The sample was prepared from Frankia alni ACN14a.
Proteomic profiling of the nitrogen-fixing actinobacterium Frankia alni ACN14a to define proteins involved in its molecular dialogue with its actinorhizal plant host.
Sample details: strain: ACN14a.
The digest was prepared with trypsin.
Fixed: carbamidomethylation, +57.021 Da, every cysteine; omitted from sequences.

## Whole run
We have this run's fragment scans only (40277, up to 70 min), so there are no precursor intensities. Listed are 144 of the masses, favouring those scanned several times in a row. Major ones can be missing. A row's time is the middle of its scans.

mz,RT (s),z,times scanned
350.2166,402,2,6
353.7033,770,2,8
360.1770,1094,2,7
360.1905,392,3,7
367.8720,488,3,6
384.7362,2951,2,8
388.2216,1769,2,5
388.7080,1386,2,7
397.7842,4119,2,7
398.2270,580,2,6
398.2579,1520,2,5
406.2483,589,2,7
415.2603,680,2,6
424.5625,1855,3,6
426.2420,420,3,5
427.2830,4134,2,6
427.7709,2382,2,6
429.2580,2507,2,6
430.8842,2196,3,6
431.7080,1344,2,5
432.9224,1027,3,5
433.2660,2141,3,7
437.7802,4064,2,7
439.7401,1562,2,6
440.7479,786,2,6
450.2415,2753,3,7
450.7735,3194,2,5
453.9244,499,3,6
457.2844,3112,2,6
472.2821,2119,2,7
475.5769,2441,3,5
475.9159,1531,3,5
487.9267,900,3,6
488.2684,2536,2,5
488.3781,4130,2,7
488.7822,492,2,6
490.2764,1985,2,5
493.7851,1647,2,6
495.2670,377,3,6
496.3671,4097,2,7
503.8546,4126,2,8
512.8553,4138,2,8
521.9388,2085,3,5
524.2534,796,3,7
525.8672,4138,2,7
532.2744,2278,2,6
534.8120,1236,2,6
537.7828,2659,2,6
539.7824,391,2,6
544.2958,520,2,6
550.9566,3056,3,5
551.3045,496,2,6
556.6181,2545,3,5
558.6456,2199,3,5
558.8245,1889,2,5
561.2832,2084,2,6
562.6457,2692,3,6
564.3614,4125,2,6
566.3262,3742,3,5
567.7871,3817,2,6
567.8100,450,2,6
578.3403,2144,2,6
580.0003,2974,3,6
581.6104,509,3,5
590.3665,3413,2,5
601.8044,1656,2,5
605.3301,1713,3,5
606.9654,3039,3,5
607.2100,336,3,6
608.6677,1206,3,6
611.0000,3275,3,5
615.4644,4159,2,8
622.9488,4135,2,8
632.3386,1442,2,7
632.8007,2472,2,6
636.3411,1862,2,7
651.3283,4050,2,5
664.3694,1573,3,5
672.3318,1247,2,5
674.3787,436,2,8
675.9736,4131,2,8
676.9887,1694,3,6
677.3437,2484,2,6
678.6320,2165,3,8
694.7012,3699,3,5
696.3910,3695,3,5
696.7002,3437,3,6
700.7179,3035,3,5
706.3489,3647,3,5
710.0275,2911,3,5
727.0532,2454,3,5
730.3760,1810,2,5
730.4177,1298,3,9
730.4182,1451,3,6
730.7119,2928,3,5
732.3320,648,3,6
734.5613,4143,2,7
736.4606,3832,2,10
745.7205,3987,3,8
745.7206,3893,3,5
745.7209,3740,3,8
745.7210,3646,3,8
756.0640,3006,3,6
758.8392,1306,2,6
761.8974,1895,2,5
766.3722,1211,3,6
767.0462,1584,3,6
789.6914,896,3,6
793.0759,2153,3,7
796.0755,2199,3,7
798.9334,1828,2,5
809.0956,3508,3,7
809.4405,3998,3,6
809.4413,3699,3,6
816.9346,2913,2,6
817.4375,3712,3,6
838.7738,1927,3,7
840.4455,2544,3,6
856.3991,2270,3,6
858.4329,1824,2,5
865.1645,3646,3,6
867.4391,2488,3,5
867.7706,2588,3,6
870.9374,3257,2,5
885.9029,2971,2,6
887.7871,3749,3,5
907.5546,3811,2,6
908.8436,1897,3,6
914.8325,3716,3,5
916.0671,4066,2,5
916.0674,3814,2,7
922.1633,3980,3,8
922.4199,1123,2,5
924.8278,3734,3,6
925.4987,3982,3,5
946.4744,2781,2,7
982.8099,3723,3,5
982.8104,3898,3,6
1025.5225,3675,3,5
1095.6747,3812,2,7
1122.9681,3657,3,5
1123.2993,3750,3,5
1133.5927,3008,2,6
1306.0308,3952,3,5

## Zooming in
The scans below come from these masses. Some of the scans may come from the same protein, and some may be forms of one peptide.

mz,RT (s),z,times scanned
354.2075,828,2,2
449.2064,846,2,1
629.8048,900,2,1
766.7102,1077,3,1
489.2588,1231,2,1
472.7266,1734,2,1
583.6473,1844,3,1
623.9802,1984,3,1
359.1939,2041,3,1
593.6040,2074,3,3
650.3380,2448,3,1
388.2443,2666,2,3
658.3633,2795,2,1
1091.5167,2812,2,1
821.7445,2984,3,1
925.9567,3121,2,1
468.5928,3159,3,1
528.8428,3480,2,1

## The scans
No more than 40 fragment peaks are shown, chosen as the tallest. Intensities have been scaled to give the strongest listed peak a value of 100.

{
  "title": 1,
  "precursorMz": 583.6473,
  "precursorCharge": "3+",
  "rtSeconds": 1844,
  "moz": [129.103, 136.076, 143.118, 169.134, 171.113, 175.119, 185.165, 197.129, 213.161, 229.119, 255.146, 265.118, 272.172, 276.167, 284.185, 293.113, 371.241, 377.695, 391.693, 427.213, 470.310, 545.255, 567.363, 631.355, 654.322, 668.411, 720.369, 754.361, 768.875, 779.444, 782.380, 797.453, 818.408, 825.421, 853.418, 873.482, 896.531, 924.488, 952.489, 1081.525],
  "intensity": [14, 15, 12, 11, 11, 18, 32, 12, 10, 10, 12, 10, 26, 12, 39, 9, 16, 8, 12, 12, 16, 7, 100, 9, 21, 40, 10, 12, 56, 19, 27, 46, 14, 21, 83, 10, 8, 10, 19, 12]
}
Identified fragments: y1 +R 175.119, y2 +P 272.172, y3 +V 371.241, y4 +V 470.310, y5 +P 567.363, y5++ 284.185, y6 +T 668.411, y7 +E 797.453, b2 +VE 229.119, b6 654.322, b8 +GA 782.380, b8++ 391.693, b9 +A 853.418, b9++ 427.213, b10 +V 952.489, b11 +E 1081.525, y2-NH3 255.146, y7-H2O 779.444, a9 825.421, a10 924.488, AV-CO internal 143.118, PV-CO internal 169.134, AV internal 171.113, PV internal 197.129
Match: VERGPDGAAVETPVVPR
ID confidence: 0.99

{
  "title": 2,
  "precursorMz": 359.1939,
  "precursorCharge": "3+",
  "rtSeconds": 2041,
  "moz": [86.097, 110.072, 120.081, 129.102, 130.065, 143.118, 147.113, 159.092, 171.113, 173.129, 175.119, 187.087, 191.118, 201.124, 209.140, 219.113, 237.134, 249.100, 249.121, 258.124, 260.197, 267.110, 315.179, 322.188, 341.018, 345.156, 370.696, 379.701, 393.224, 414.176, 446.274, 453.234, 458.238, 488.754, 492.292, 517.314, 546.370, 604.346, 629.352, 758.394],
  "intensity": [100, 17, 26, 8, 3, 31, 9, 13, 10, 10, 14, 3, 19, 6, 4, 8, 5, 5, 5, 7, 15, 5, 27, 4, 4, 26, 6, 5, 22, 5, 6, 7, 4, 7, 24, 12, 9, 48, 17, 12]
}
Identified fragments: y1 +R 175.119, y2 +F 322.188, y3 +A 393.224, y4 +V 492.292, y5 +H 629.352, y5++ 315.179, y6 +E 758.394, y6++ 379.701, y7++ +F 453.234, y8++ +A 488.754, b2 +VA 171.113, y6-H2O++ 370.696, a2 143.118, AF-CO internal 191.118, HV-CO internal 209.140, AF internal 219.113, HV internal 237.134, EH-H2O internal 249.100, EH internal 267.110, FEH internal 414.176, immonium H 110.072, immonium F 120.081
Match: VAFEHVAFR
ID confidence: 0.99

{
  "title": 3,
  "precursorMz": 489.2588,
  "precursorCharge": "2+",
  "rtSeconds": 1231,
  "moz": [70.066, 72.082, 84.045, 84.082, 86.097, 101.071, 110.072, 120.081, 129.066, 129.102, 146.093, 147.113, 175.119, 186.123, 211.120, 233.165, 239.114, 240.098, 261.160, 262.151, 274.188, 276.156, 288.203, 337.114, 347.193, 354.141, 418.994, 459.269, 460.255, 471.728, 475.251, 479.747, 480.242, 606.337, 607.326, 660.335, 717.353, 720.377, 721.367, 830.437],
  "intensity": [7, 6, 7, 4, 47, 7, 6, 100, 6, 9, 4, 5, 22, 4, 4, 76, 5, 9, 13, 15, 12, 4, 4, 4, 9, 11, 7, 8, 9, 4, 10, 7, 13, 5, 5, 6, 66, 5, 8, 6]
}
Identified fragments: y1 +K 147.113, y2 +E 276.156, y3 +A 347.193, y5 +GA 475.251, y7 +GQ 660.335, y8 +G 717.353, y9 +L 830.437, b2 +FL 261.160, y1-H2O 129.102, a2 233.165, GA internal 129.066, immonium E-H2O 84.045, immonium K-NH3 84.082, immonium L/I 86.097, immonium Q 101.071, immonium F 120.081
Match: FLGGQGAAEK
ID confidence: 0.90

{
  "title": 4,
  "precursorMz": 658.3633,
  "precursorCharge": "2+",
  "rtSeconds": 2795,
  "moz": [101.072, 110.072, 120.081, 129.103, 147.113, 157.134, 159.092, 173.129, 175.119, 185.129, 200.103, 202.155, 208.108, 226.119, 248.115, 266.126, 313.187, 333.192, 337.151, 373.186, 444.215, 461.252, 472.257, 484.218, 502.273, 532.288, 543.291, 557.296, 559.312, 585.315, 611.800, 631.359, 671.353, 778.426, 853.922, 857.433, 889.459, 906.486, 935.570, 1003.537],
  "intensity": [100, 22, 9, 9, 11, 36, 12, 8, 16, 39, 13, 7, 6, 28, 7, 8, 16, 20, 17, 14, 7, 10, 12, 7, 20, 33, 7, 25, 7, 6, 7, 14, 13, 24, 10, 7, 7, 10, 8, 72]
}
Identified fragments: y1 +K 147.113, y2 +W 333.192, y3 +Q 461.252, y4 +A 532.288, y5 +V 631.359, y6 +F 778.426, y7 +Q 906.486, y8 +P 1003.537, y8++ 502.273, b2 +LA 185.129, b3 +Q 313.187, y1-H2O 129.103, y7-NH3 889.459, a2 157.134, AQ internal 200.103, QP internal 226.119, PQF internal 373.186, PQFV internal 472.257, PQFVA internal 543.291, PQFVAQ internal 671.353, immonium Q 101.072, immonium F 120.081, immonium W 159.092
Match: LAQPQFVAQWK
ID confidence: 0.99

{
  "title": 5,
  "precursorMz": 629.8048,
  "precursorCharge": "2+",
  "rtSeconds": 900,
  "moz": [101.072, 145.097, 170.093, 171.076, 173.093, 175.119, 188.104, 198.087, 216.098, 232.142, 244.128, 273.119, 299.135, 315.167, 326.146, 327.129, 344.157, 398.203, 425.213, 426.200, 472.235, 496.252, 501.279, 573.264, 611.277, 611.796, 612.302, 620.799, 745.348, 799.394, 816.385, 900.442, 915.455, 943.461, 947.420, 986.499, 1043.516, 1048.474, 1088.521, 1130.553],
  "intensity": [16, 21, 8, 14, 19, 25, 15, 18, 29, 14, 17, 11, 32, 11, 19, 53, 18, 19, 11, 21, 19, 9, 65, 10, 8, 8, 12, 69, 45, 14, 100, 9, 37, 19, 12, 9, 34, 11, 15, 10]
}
Identified fragments: y1 +R 175.119, y2 +G 232.142, y5 +PAT 501.279, y7 +DE 745.348, y8 +A 816.385, y9 +V 915.455, y10 +A 986.499, y11 +G 1043.516, y12 +S 1130.553, b2 +QS 216.098, b3 +G 273.119, b4 +A 344.157, b2-H2O 198.087, b4-H2O 326.146, b4-NH3 327.129, b5-H2O 425.213, b5-NH3 426.200, b6-H2O 496.252, b7-H2O 611.277, a1 101.072, a2 188.104, p-H2O++ 620.799, AT-CO internal 145.097, AT internal 173.093, SGAV internal 315.167
Match: QSGAVADEPATGR
ID confidence: 0.99

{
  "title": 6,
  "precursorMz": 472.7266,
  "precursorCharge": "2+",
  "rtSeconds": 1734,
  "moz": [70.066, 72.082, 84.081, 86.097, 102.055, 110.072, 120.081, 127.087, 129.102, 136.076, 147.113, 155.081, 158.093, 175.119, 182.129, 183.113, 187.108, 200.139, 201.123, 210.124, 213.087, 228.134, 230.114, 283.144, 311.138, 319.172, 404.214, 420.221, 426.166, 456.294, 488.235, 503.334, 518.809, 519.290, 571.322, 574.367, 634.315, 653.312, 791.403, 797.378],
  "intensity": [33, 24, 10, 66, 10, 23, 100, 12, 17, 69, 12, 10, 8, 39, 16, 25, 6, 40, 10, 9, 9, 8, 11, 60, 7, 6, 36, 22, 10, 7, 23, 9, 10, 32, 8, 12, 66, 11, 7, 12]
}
Identified fragments: y1 +R 175.119, y3 +SG 319.172, y4 +T 420.221, y5 +V 519.290, y6 +D 634.315, y7 +Y 797.378, b2 +FY 311.138, b3 +D 426.166, y1-NH3 158.093, a2 283.144, VT-H2O internal 183.113, VT internal 201.123, immonium V 72.082, immonium F 120.081, immonium Y 136.076
Match: FYDVTSGR
ID confidence: 0.99

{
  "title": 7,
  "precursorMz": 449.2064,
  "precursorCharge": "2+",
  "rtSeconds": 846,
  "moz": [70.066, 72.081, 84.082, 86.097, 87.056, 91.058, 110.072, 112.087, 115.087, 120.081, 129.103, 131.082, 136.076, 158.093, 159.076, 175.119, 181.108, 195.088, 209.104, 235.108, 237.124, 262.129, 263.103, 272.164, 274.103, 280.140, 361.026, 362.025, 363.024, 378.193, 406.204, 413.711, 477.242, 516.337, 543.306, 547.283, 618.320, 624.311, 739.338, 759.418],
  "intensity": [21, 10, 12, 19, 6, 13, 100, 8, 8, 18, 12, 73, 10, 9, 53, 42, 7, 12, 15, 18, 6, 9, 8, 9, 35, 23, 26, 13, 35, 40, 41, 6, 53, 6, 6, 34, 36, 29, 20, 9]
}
Identified fragments: y1 +R 175.119, y4 +GSS 406.204, y5 +A 477.242, y6 +F 624.311, y7 +D 739.338, b2 +SA 159.076, b3 +D 274.103, y1-NH3 158.093, a2 131.082, DF-CO internal 235.108, DF internal 263.103, immonium R-NH3 112.087, immonium F 120.081
Match: SADFAGSSR
ID confidence: 0.99

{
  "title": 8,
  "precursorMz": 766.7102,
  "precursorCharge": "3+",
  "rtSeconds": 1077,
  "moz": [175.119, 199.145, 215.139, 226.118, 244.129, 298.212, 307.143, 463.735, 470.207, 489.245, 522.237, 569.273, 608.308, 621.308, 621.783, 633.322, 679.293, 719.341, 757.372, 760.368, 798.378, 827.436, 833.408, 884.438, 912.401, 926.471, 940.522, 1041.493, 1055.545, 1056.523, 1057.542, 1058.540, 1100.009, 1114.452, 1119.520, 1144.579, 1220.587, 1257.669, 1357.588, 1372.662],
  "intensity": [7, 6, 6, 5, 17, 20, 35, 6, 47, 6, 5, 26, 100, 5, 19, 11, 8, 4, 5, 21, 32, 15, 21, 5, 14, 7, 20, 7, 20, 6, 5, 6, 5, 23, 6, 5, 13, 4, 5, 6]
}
Identified fragments: y8 798.378, y9 +K 926.471, y9++ 463.735, y10 +D 1041.493, y12++ +SL 621.308, y17++ 833.408, b6 633.322, b11 1057.542, b12 +S 1144.579, b14 +LD 1372.662, y6-H2O 569.273, PAG internal 226.118, b11 M+1 1058.540
Match: KSNTTTPAGQASLDKPNSGSSLH
ID confidence: 0.85

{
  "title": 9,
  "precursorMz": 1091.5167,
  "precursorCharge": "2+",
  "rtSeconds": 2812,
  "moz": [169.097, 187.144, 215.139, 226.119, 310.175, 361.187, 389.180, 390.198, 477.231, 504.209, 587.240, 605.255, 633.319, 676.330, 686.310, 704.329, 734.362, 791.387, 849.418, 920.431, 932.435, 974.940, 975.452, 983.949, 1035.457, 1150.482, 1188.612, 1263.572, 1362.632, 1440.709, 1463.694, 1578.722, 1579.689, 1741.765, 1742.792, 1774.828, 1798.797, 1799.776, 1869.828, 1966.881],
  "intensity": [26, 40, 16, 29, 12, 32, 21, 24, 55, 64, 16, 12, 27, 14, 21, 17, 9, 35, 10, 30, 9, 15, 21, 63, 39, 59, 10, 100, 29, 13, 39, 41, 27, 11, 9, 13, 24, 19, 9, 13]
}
Identified fragments: y4 390.198, y5 +S 477.231, y7 +GV 633.319, y8 +T 734.362, y9 +G 791.387, y10 +E 920.431, y11 +D 1035.457, y12 +D 1150.482, y13 +L 1263.572, y14 +V 1362.632, y15 +T 1463.694, y16 +D 1578.722, y17 +Y 1741.765, y18 +G 1798.797, y19 +A 1869.828, y20 +P 1966.881, y20++ 983.949, b2 +TL 215.139, y20-H2O++ 974.940, a2 187.144, PA internal 169.097, PAG internal 226.119, PAGY internal 389.180, PAGYD internal 504.209, PAGYDT internal 605.255
Match: TLPAGYDTVLDDEGTGVSGGEK with an M+1 precursor
ID confidence: 0.99

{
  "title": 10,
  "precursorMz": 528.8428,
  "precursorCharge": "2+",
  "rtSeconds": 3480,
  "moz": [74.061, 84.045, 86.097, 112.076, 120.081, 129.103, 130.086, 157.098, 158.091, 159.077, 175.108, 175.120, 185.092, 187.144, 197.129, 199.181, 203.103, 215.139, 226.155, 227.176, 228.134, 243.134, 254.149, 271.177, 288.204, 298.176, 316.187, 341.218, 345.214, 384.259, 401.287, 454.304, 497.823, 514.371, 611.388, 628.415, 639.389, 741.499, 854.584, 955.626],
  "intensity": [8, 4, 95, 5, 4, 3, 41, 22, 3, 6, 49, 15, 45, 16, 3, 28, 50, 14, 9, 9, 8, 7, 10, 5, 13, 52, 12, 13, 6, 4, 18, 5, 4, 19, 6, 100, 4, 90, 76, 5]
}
Identified fragments: y1 +R 175.120, y2 +L 288.204, y3 +L 401.287, y4 +L 514.371, y5 +N 628.415, y6 +I 741.499, y7 +L 854.584, y8 +T 955.626, b2 +TT 203.103, b3 +L 316.187, y1-NH3 158.091, y2-NH3 271.177, y3-NH3 384.259, y5-NH3 611.388, b2-H2O 185.092, b3-H2O 298.176, a1 74.061, a2 175.108, TL-CO internal 187.144, TL-H2O internal 197.129, LI-CO internal 199.181, TL internal 215.139, LI internal 227.176, IN internal 228.134, LIN internal 341.218, LINL internal 454.304, immonium L/I 86.097
Match: TTLINLLLR
ID confidence: 0.99

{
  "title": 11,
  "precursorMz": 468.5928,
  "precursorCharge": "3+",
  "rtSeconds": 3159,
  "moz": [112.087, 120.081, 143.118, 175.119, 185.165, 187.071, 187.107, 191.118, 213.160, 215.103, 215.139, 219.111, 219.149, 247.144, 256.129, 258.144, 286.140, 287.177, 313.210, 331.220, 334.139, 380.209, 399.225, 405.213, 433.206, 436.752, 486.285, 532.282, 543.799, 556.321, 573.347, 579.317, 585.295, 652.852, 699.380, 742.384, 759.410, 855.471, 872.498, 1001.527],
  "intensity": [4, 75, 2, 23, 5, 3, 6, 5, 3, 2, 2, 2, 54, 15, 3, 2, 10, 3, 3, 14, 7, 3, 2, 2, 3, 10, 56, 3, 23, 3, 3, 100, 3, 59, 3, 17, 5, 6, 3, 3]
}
Identified fragments: y1 +R 175.119, y2 +R 331.220, y4 +LE 573.347, y4++ 287.177, y6 +GE 759.410, y6++ 380.209, y7 +L 872.498, y7++ 436.752, y8++ +V 486.285, y9++ +D 543.799, y10++ +A 579.317, y11++ +F 652.852, b2 +VF 247.144, b4 +AD 433.206, b5 +V 532.282, y2-H2O 313.210, y4-NH3 556.321, y6-NH3 742.384, y7-NH3 855.471, a2 219.149, a4 405.213, VL-CO internal 185.165, AD internal 187.071, DV-CO internal 187.107, FA-CO internal 191.118, VL internal 213.160, DV internal 215.103, FA internal 219.111, ADV internal 286.140, FAD internal 334.139, ADVL internal 399.225, immonium R-NH3 112.087, immonium F 120.081
Match: VFADVLGELERR
ID confidence: 0.99

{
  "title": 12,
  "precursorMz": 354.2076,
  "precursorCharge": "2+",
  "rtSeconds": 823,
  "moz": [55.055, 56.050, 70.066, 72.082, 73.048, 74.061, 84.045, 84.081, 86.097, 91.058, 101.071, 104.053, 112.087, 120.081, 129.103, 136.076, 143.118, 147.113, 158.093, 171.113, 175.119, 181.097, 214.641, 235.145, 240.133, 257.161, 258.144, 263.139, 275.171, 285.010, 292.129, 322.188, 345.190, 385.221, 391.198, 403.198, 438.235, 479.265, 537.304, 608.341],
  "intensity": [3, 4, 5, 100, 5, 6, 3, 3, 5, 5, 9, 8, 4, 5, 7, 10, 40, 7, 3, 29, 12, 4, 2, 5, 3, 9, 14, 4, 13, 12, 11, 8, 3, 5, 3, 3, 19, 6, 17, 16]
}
Identified fragments: no assignments
Match: none found

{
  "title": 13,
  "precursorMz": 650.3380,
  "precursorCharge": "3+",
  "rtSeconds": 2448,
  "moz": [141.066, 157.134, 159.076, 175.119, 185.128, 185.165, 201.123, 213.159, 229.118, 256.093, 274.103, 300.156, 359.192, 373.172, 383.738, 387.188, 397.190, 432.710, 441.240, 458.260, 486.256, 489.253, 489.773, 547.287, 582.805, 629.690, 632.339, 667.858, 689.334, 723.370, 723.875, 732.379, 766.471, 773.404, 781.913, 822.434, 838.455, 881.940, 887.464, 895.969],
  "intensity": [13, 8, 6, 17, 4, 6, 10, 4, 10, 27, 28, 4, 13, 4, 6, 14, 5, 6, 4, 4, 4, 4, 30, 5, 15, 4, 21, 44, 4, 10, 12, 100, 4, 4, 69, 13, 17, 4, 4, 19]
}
Identified fragments: y1 +R 175.119, y7 822.434, y8++ +R 489.773, y9++ +D 547.287, y10++ +A 582.805, y11++ +V 632.339, y12++ +A 667.858, y13++ +E 732.379, y14++ +V 781.913, y15++ +L 838.455, y16++ +D 895.969, b2 +GT 159.076, b3 +D 274.103, b4 +L 387.188, b5 +V 486.256, y13-H2O++ 723.370, y14-NH3++ 773.404, b2-H2O 141.066, b3-H2O 256.093, a4 359.192, a5 458.260, LV-CO internal 185.165, DL-CO internal 201.123, LV internal 213.159, DL internal 229.118, VEA internal 300.156, y13-H2O++ M+1 723.875
Match: GTDLVEAVADRPGVHAWR
ID confidence: 0.99

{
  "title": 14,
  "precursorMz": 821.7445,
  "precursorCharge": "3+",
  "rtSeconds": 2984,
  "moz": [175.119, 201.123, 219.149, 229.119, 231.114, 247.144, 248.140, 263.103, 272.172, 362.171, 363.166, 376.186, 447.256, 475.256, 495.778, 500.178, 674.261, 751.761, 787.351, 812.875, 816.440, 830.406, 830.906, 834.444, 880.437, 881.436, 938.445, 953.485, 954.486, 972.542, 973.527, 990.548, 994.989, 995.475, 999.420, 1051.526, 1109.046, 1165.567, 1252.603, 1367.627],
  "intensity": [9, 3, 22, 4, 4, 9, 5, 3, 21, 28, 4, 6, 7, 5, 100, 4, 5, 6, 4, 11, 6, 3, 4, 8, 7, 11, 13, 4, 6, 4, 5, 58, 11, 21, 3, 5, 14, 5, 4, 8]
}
Identified fragments: y1 +R 175.119, y8++ 447.256, y9 +P 990.548, y9++ 495.778, y15++ 830.406, y17++ +DT 938.445, y18++ +L 994.989, y19++ +L 1051.526, y20++ +D 1109.046, b2 +VF 247.144, b3 +D 362.171, b4 +L 475.256, y9-H2O 972.542, y9-NH3 973.527, a2 219.149, DL-CO internal 201.123, DL internal 229.119, FD internal 263.103, FDL internal 376.186, y15++ M+1 830.906
Match: VFDLLDTAEQEPDPPAPARPER
ID confidence: 0.90

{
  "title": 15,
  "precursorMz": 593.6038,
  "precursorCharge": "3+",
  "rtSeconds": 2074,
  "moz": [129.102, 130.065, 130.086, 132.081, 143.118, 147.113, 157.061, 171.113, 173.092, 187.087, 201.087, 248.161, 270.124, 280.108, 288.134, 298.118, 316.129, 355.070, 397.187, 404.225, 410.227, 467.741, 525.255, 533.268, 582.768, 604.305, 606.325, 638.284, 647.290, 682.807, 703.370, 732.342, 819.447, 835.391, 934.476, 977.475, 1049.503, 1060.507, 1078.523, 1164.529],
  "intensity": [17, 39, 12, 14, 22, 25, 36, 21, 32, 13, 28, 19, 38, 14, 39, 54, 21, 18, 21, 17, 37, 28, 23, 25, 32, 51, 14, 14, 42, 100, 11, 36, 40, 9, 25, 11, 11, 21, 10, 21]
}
Identified fragments: no assignments
Match: unknown
Part of the spectrum fits: VDASHPEVAATVAEATGR/3 at m/z 594.30, with y4 404.225, y5 533.268, y6 604.305, y7 703.370, b8 835.391, b10 977.475, b11 1078.523

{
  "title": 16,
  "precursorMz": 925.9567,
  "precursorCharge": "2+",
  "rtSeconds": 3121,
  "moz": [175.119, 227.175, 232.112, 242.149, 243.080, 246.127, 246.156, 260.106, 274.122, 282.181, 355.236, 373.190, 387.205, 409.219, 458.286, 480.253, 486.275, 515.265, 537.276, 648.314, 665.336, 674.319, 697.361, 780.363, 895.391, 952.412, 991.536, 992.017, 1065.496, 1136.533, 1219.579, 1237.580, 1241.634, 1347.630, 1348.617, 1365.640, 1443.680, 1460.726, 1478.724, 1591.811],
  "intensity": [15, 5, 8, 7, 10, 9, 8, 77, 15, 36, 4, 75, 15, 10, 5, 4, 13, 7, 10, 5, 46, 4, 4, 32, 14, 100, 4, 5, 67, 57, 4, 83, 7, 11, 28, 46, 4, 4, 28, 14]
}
Identified fragments: y1 +R 175.119, y2 +A 246.156, y3 +Y 409.219, y4 +A 480.253, y5 +G 537.276, y6 +Q 665.336, y7 +D 780.363, y8 +D 895.391, y9 +G 952.412, y10 +L 1065.496, y11 +A 1136.533, y12 +T 1237.580, y13 +Q 1365.640, y14 +L 1478.724, y15 +L 1591.811, b2 +VC 260.106, b3 +L 373.190, b4 +L 486.275, y6-NH3 648.314, y12-H2O 1219.579, y13-H2O 1347.630, y13-NH3 1348.617, y13-H2O++ 674.319, a2 232.112, LL internal 227.175, LQ internal 242.149, CL-CO internal 246.127, CL internal 274.122, LLQ internal 355.236, CLL internal 387.205, CLLQ internal 515.265
Match: VCLLQTALGDDQGAYAR
ID confidence: 0.99

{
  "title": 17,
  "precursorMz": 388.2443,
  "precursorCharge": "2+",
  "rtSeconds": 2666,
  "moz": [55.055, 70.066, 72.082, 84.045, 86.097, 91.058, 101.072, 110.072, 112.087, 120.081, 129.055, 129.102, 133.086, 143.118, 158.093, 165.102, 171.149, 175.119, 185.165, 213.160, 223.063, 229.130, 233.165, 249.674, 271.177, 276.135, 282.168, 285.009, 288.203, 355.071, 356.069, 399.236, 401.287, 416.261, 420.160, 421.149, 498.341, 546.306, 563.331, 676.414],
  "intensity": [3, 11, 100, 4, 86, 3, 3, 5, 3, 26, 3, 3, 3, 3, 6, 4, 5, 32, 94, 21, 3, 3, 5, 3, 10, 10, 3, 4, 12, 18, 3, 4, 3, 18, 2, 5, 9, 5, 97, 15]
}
Identified fragments: y1 +R 175.119, y5 563.331, y5++ 282.168, y6 +I 676.414, b2 +VI 213.160, y1-NH3 158.093, y5-NH3 546.306, a2 185.165, FAG internal 276.135, immonium V 72.082, immonium L/I 86.097, immonium R-NH3 112.087, immonium F 120.081
Match: VIIFAGR
ID confidence: 0.55
Competing matches: VIFIAGR (0.15)
Two adjacent residues could be the other way round.

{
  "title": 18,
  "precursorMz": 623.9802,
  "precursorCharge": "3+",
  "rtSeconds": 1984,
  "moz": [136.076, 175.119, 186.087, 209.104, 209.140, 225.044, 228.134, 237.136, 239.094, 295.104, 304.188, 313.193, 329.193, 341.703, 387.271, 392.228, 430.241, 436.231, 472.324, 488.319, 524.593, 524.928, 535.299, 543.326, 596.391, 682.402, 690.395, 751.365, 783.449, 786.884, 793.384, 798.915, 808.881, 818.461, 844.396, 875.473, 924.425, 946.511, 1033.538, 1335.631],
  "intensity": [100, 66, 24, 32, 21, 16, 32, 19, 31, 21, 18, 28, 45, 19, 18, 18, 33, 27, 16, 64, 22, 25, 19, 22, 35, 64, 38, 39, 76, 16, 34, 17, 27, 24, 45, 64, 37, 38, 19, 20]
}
Identified fragments: y1 +R 175.119, y3 +LV 387.271, y4 +T 488.319, y5++ +H 313.193, y6 +G 682.402, y6++ 341.703, y7 +T 783.449, y7++ 392.228, y8 +Y 946.511, y11 +EEM 1335.631, y13+++ +HV 524.593, b2 +LN 228.134, b4 +AH 436.231, b5 +V 535.299, b7 +EE 793.384, b8 +M 924.425, y5-H2O++ 304.188, NA internal 186.087, AH internal 209.104, HV-CO internal 209.140, HV internal 237.136, immonium Y 136.076, y13+++ M+1 524.928
Match: LNAHVEEMYTGHTLVR
ID confidence: 0.99
Probably mixed in: GASGTGGAFLTPGR/2 at m/z 624.82, with y3 329.193, y4 430.241, y5 543.326, y6 690.395, y9 875.473, y11 1033.538

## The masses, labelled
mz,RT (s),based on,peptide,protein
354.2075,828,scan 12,unlabelled,-
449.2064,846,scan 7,SADFAGSSR,Fatty acid ABC transporter ATP-binding/permease protein (Q0RSK4)
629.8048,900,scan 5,QSGAVADEPATGR,Uncharacterized protein (Q0RQQ1)
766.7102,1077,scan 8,KSNTTTPAGQASLDKPNSGSSLH,Uncharacterized protein (Q0RQQ1)
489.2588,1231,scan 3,FLGGQGAAEK,Fatty acid ABC transporter ATP-binding/permease protein (Q0RSK4)
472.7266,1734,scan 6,FYDVTSGR,Fatty acid ABC transporter ATP-binding/permease protein (Q0RSK4)
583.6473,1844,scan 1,VERGPDGAAVETPVVPR,Peptidase E (Q0RFF0)
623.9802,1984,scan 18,LNAHVEEMYTGHTLVR,Fatty acid ABC transporter ATP-binding/permease protein (Q0RSK4)
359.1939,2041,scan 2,VAFEHVAFR,Fatty acid ABC transporter ATP-binding/permease protein (Q0RSK4)
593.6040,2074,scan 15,unlabelled,-
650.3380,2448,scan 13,GTDLVEAVADRPGVHAWR,Peptidase E (Q0RFF0)
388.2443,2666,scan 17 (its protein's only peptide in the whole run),VIIFAGR (uncertain),"Nitrogen fixation protein (Q0RAW0), if the peptide is right (rests on one peptide)"
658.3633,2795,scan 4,LAQPQFVAQWK,Fatty acid ABC transporter ATP-binding/permease protein (Q0RSK4)
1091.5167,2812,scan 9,TLPAGYDTVLDDEGTGVSGGEK with an M+1 precursor,Fatty acid ABC transporter ATP-binding/permease protein (Q0RSK4)
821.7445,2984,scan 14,VFDLLDTAEQEPDPPAPARPER,Fatty acid ABC transporter ATP-binding/permease protein (Q0RSK4)
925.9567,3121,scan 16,VCLLQTALGDDQGAYAR,Peptidase E (Q0RFF0)
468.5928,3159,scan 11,VFADVLGELERR,Uncharacterized protein (Q0RQQ1)
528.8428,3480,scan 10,TTLINLLLR,Fatty acid ABC transporter ATP-binding/permease protein (Q0RSK4)

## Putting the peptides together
- Scans 1, 13 and 16: 3 peptides of Peptidase E (FRAAL5155, Q0RFF0). These scans cover residues 145-161 and 308-342 of its 354 residues.
- Scans 2, 3, 4, 6, 7, 9, 10, 14 and 18: 9 peptides of Fatty acid ABC transporter ATP-binding/permease protein (FRAAL0789, Q0RSK4). These scans cover residues 7-25, 240-250, 255-270, 370-391, 396-404, 436-452 and 517-538 of its 639 residues.
- Scans 5, 8 and 11: 3 peptides of Uncharacterized protein (FRAAL1466, Q0RQQ1). These scans cover residues 196-207, 372-384 and 422-444 of its 444 residues.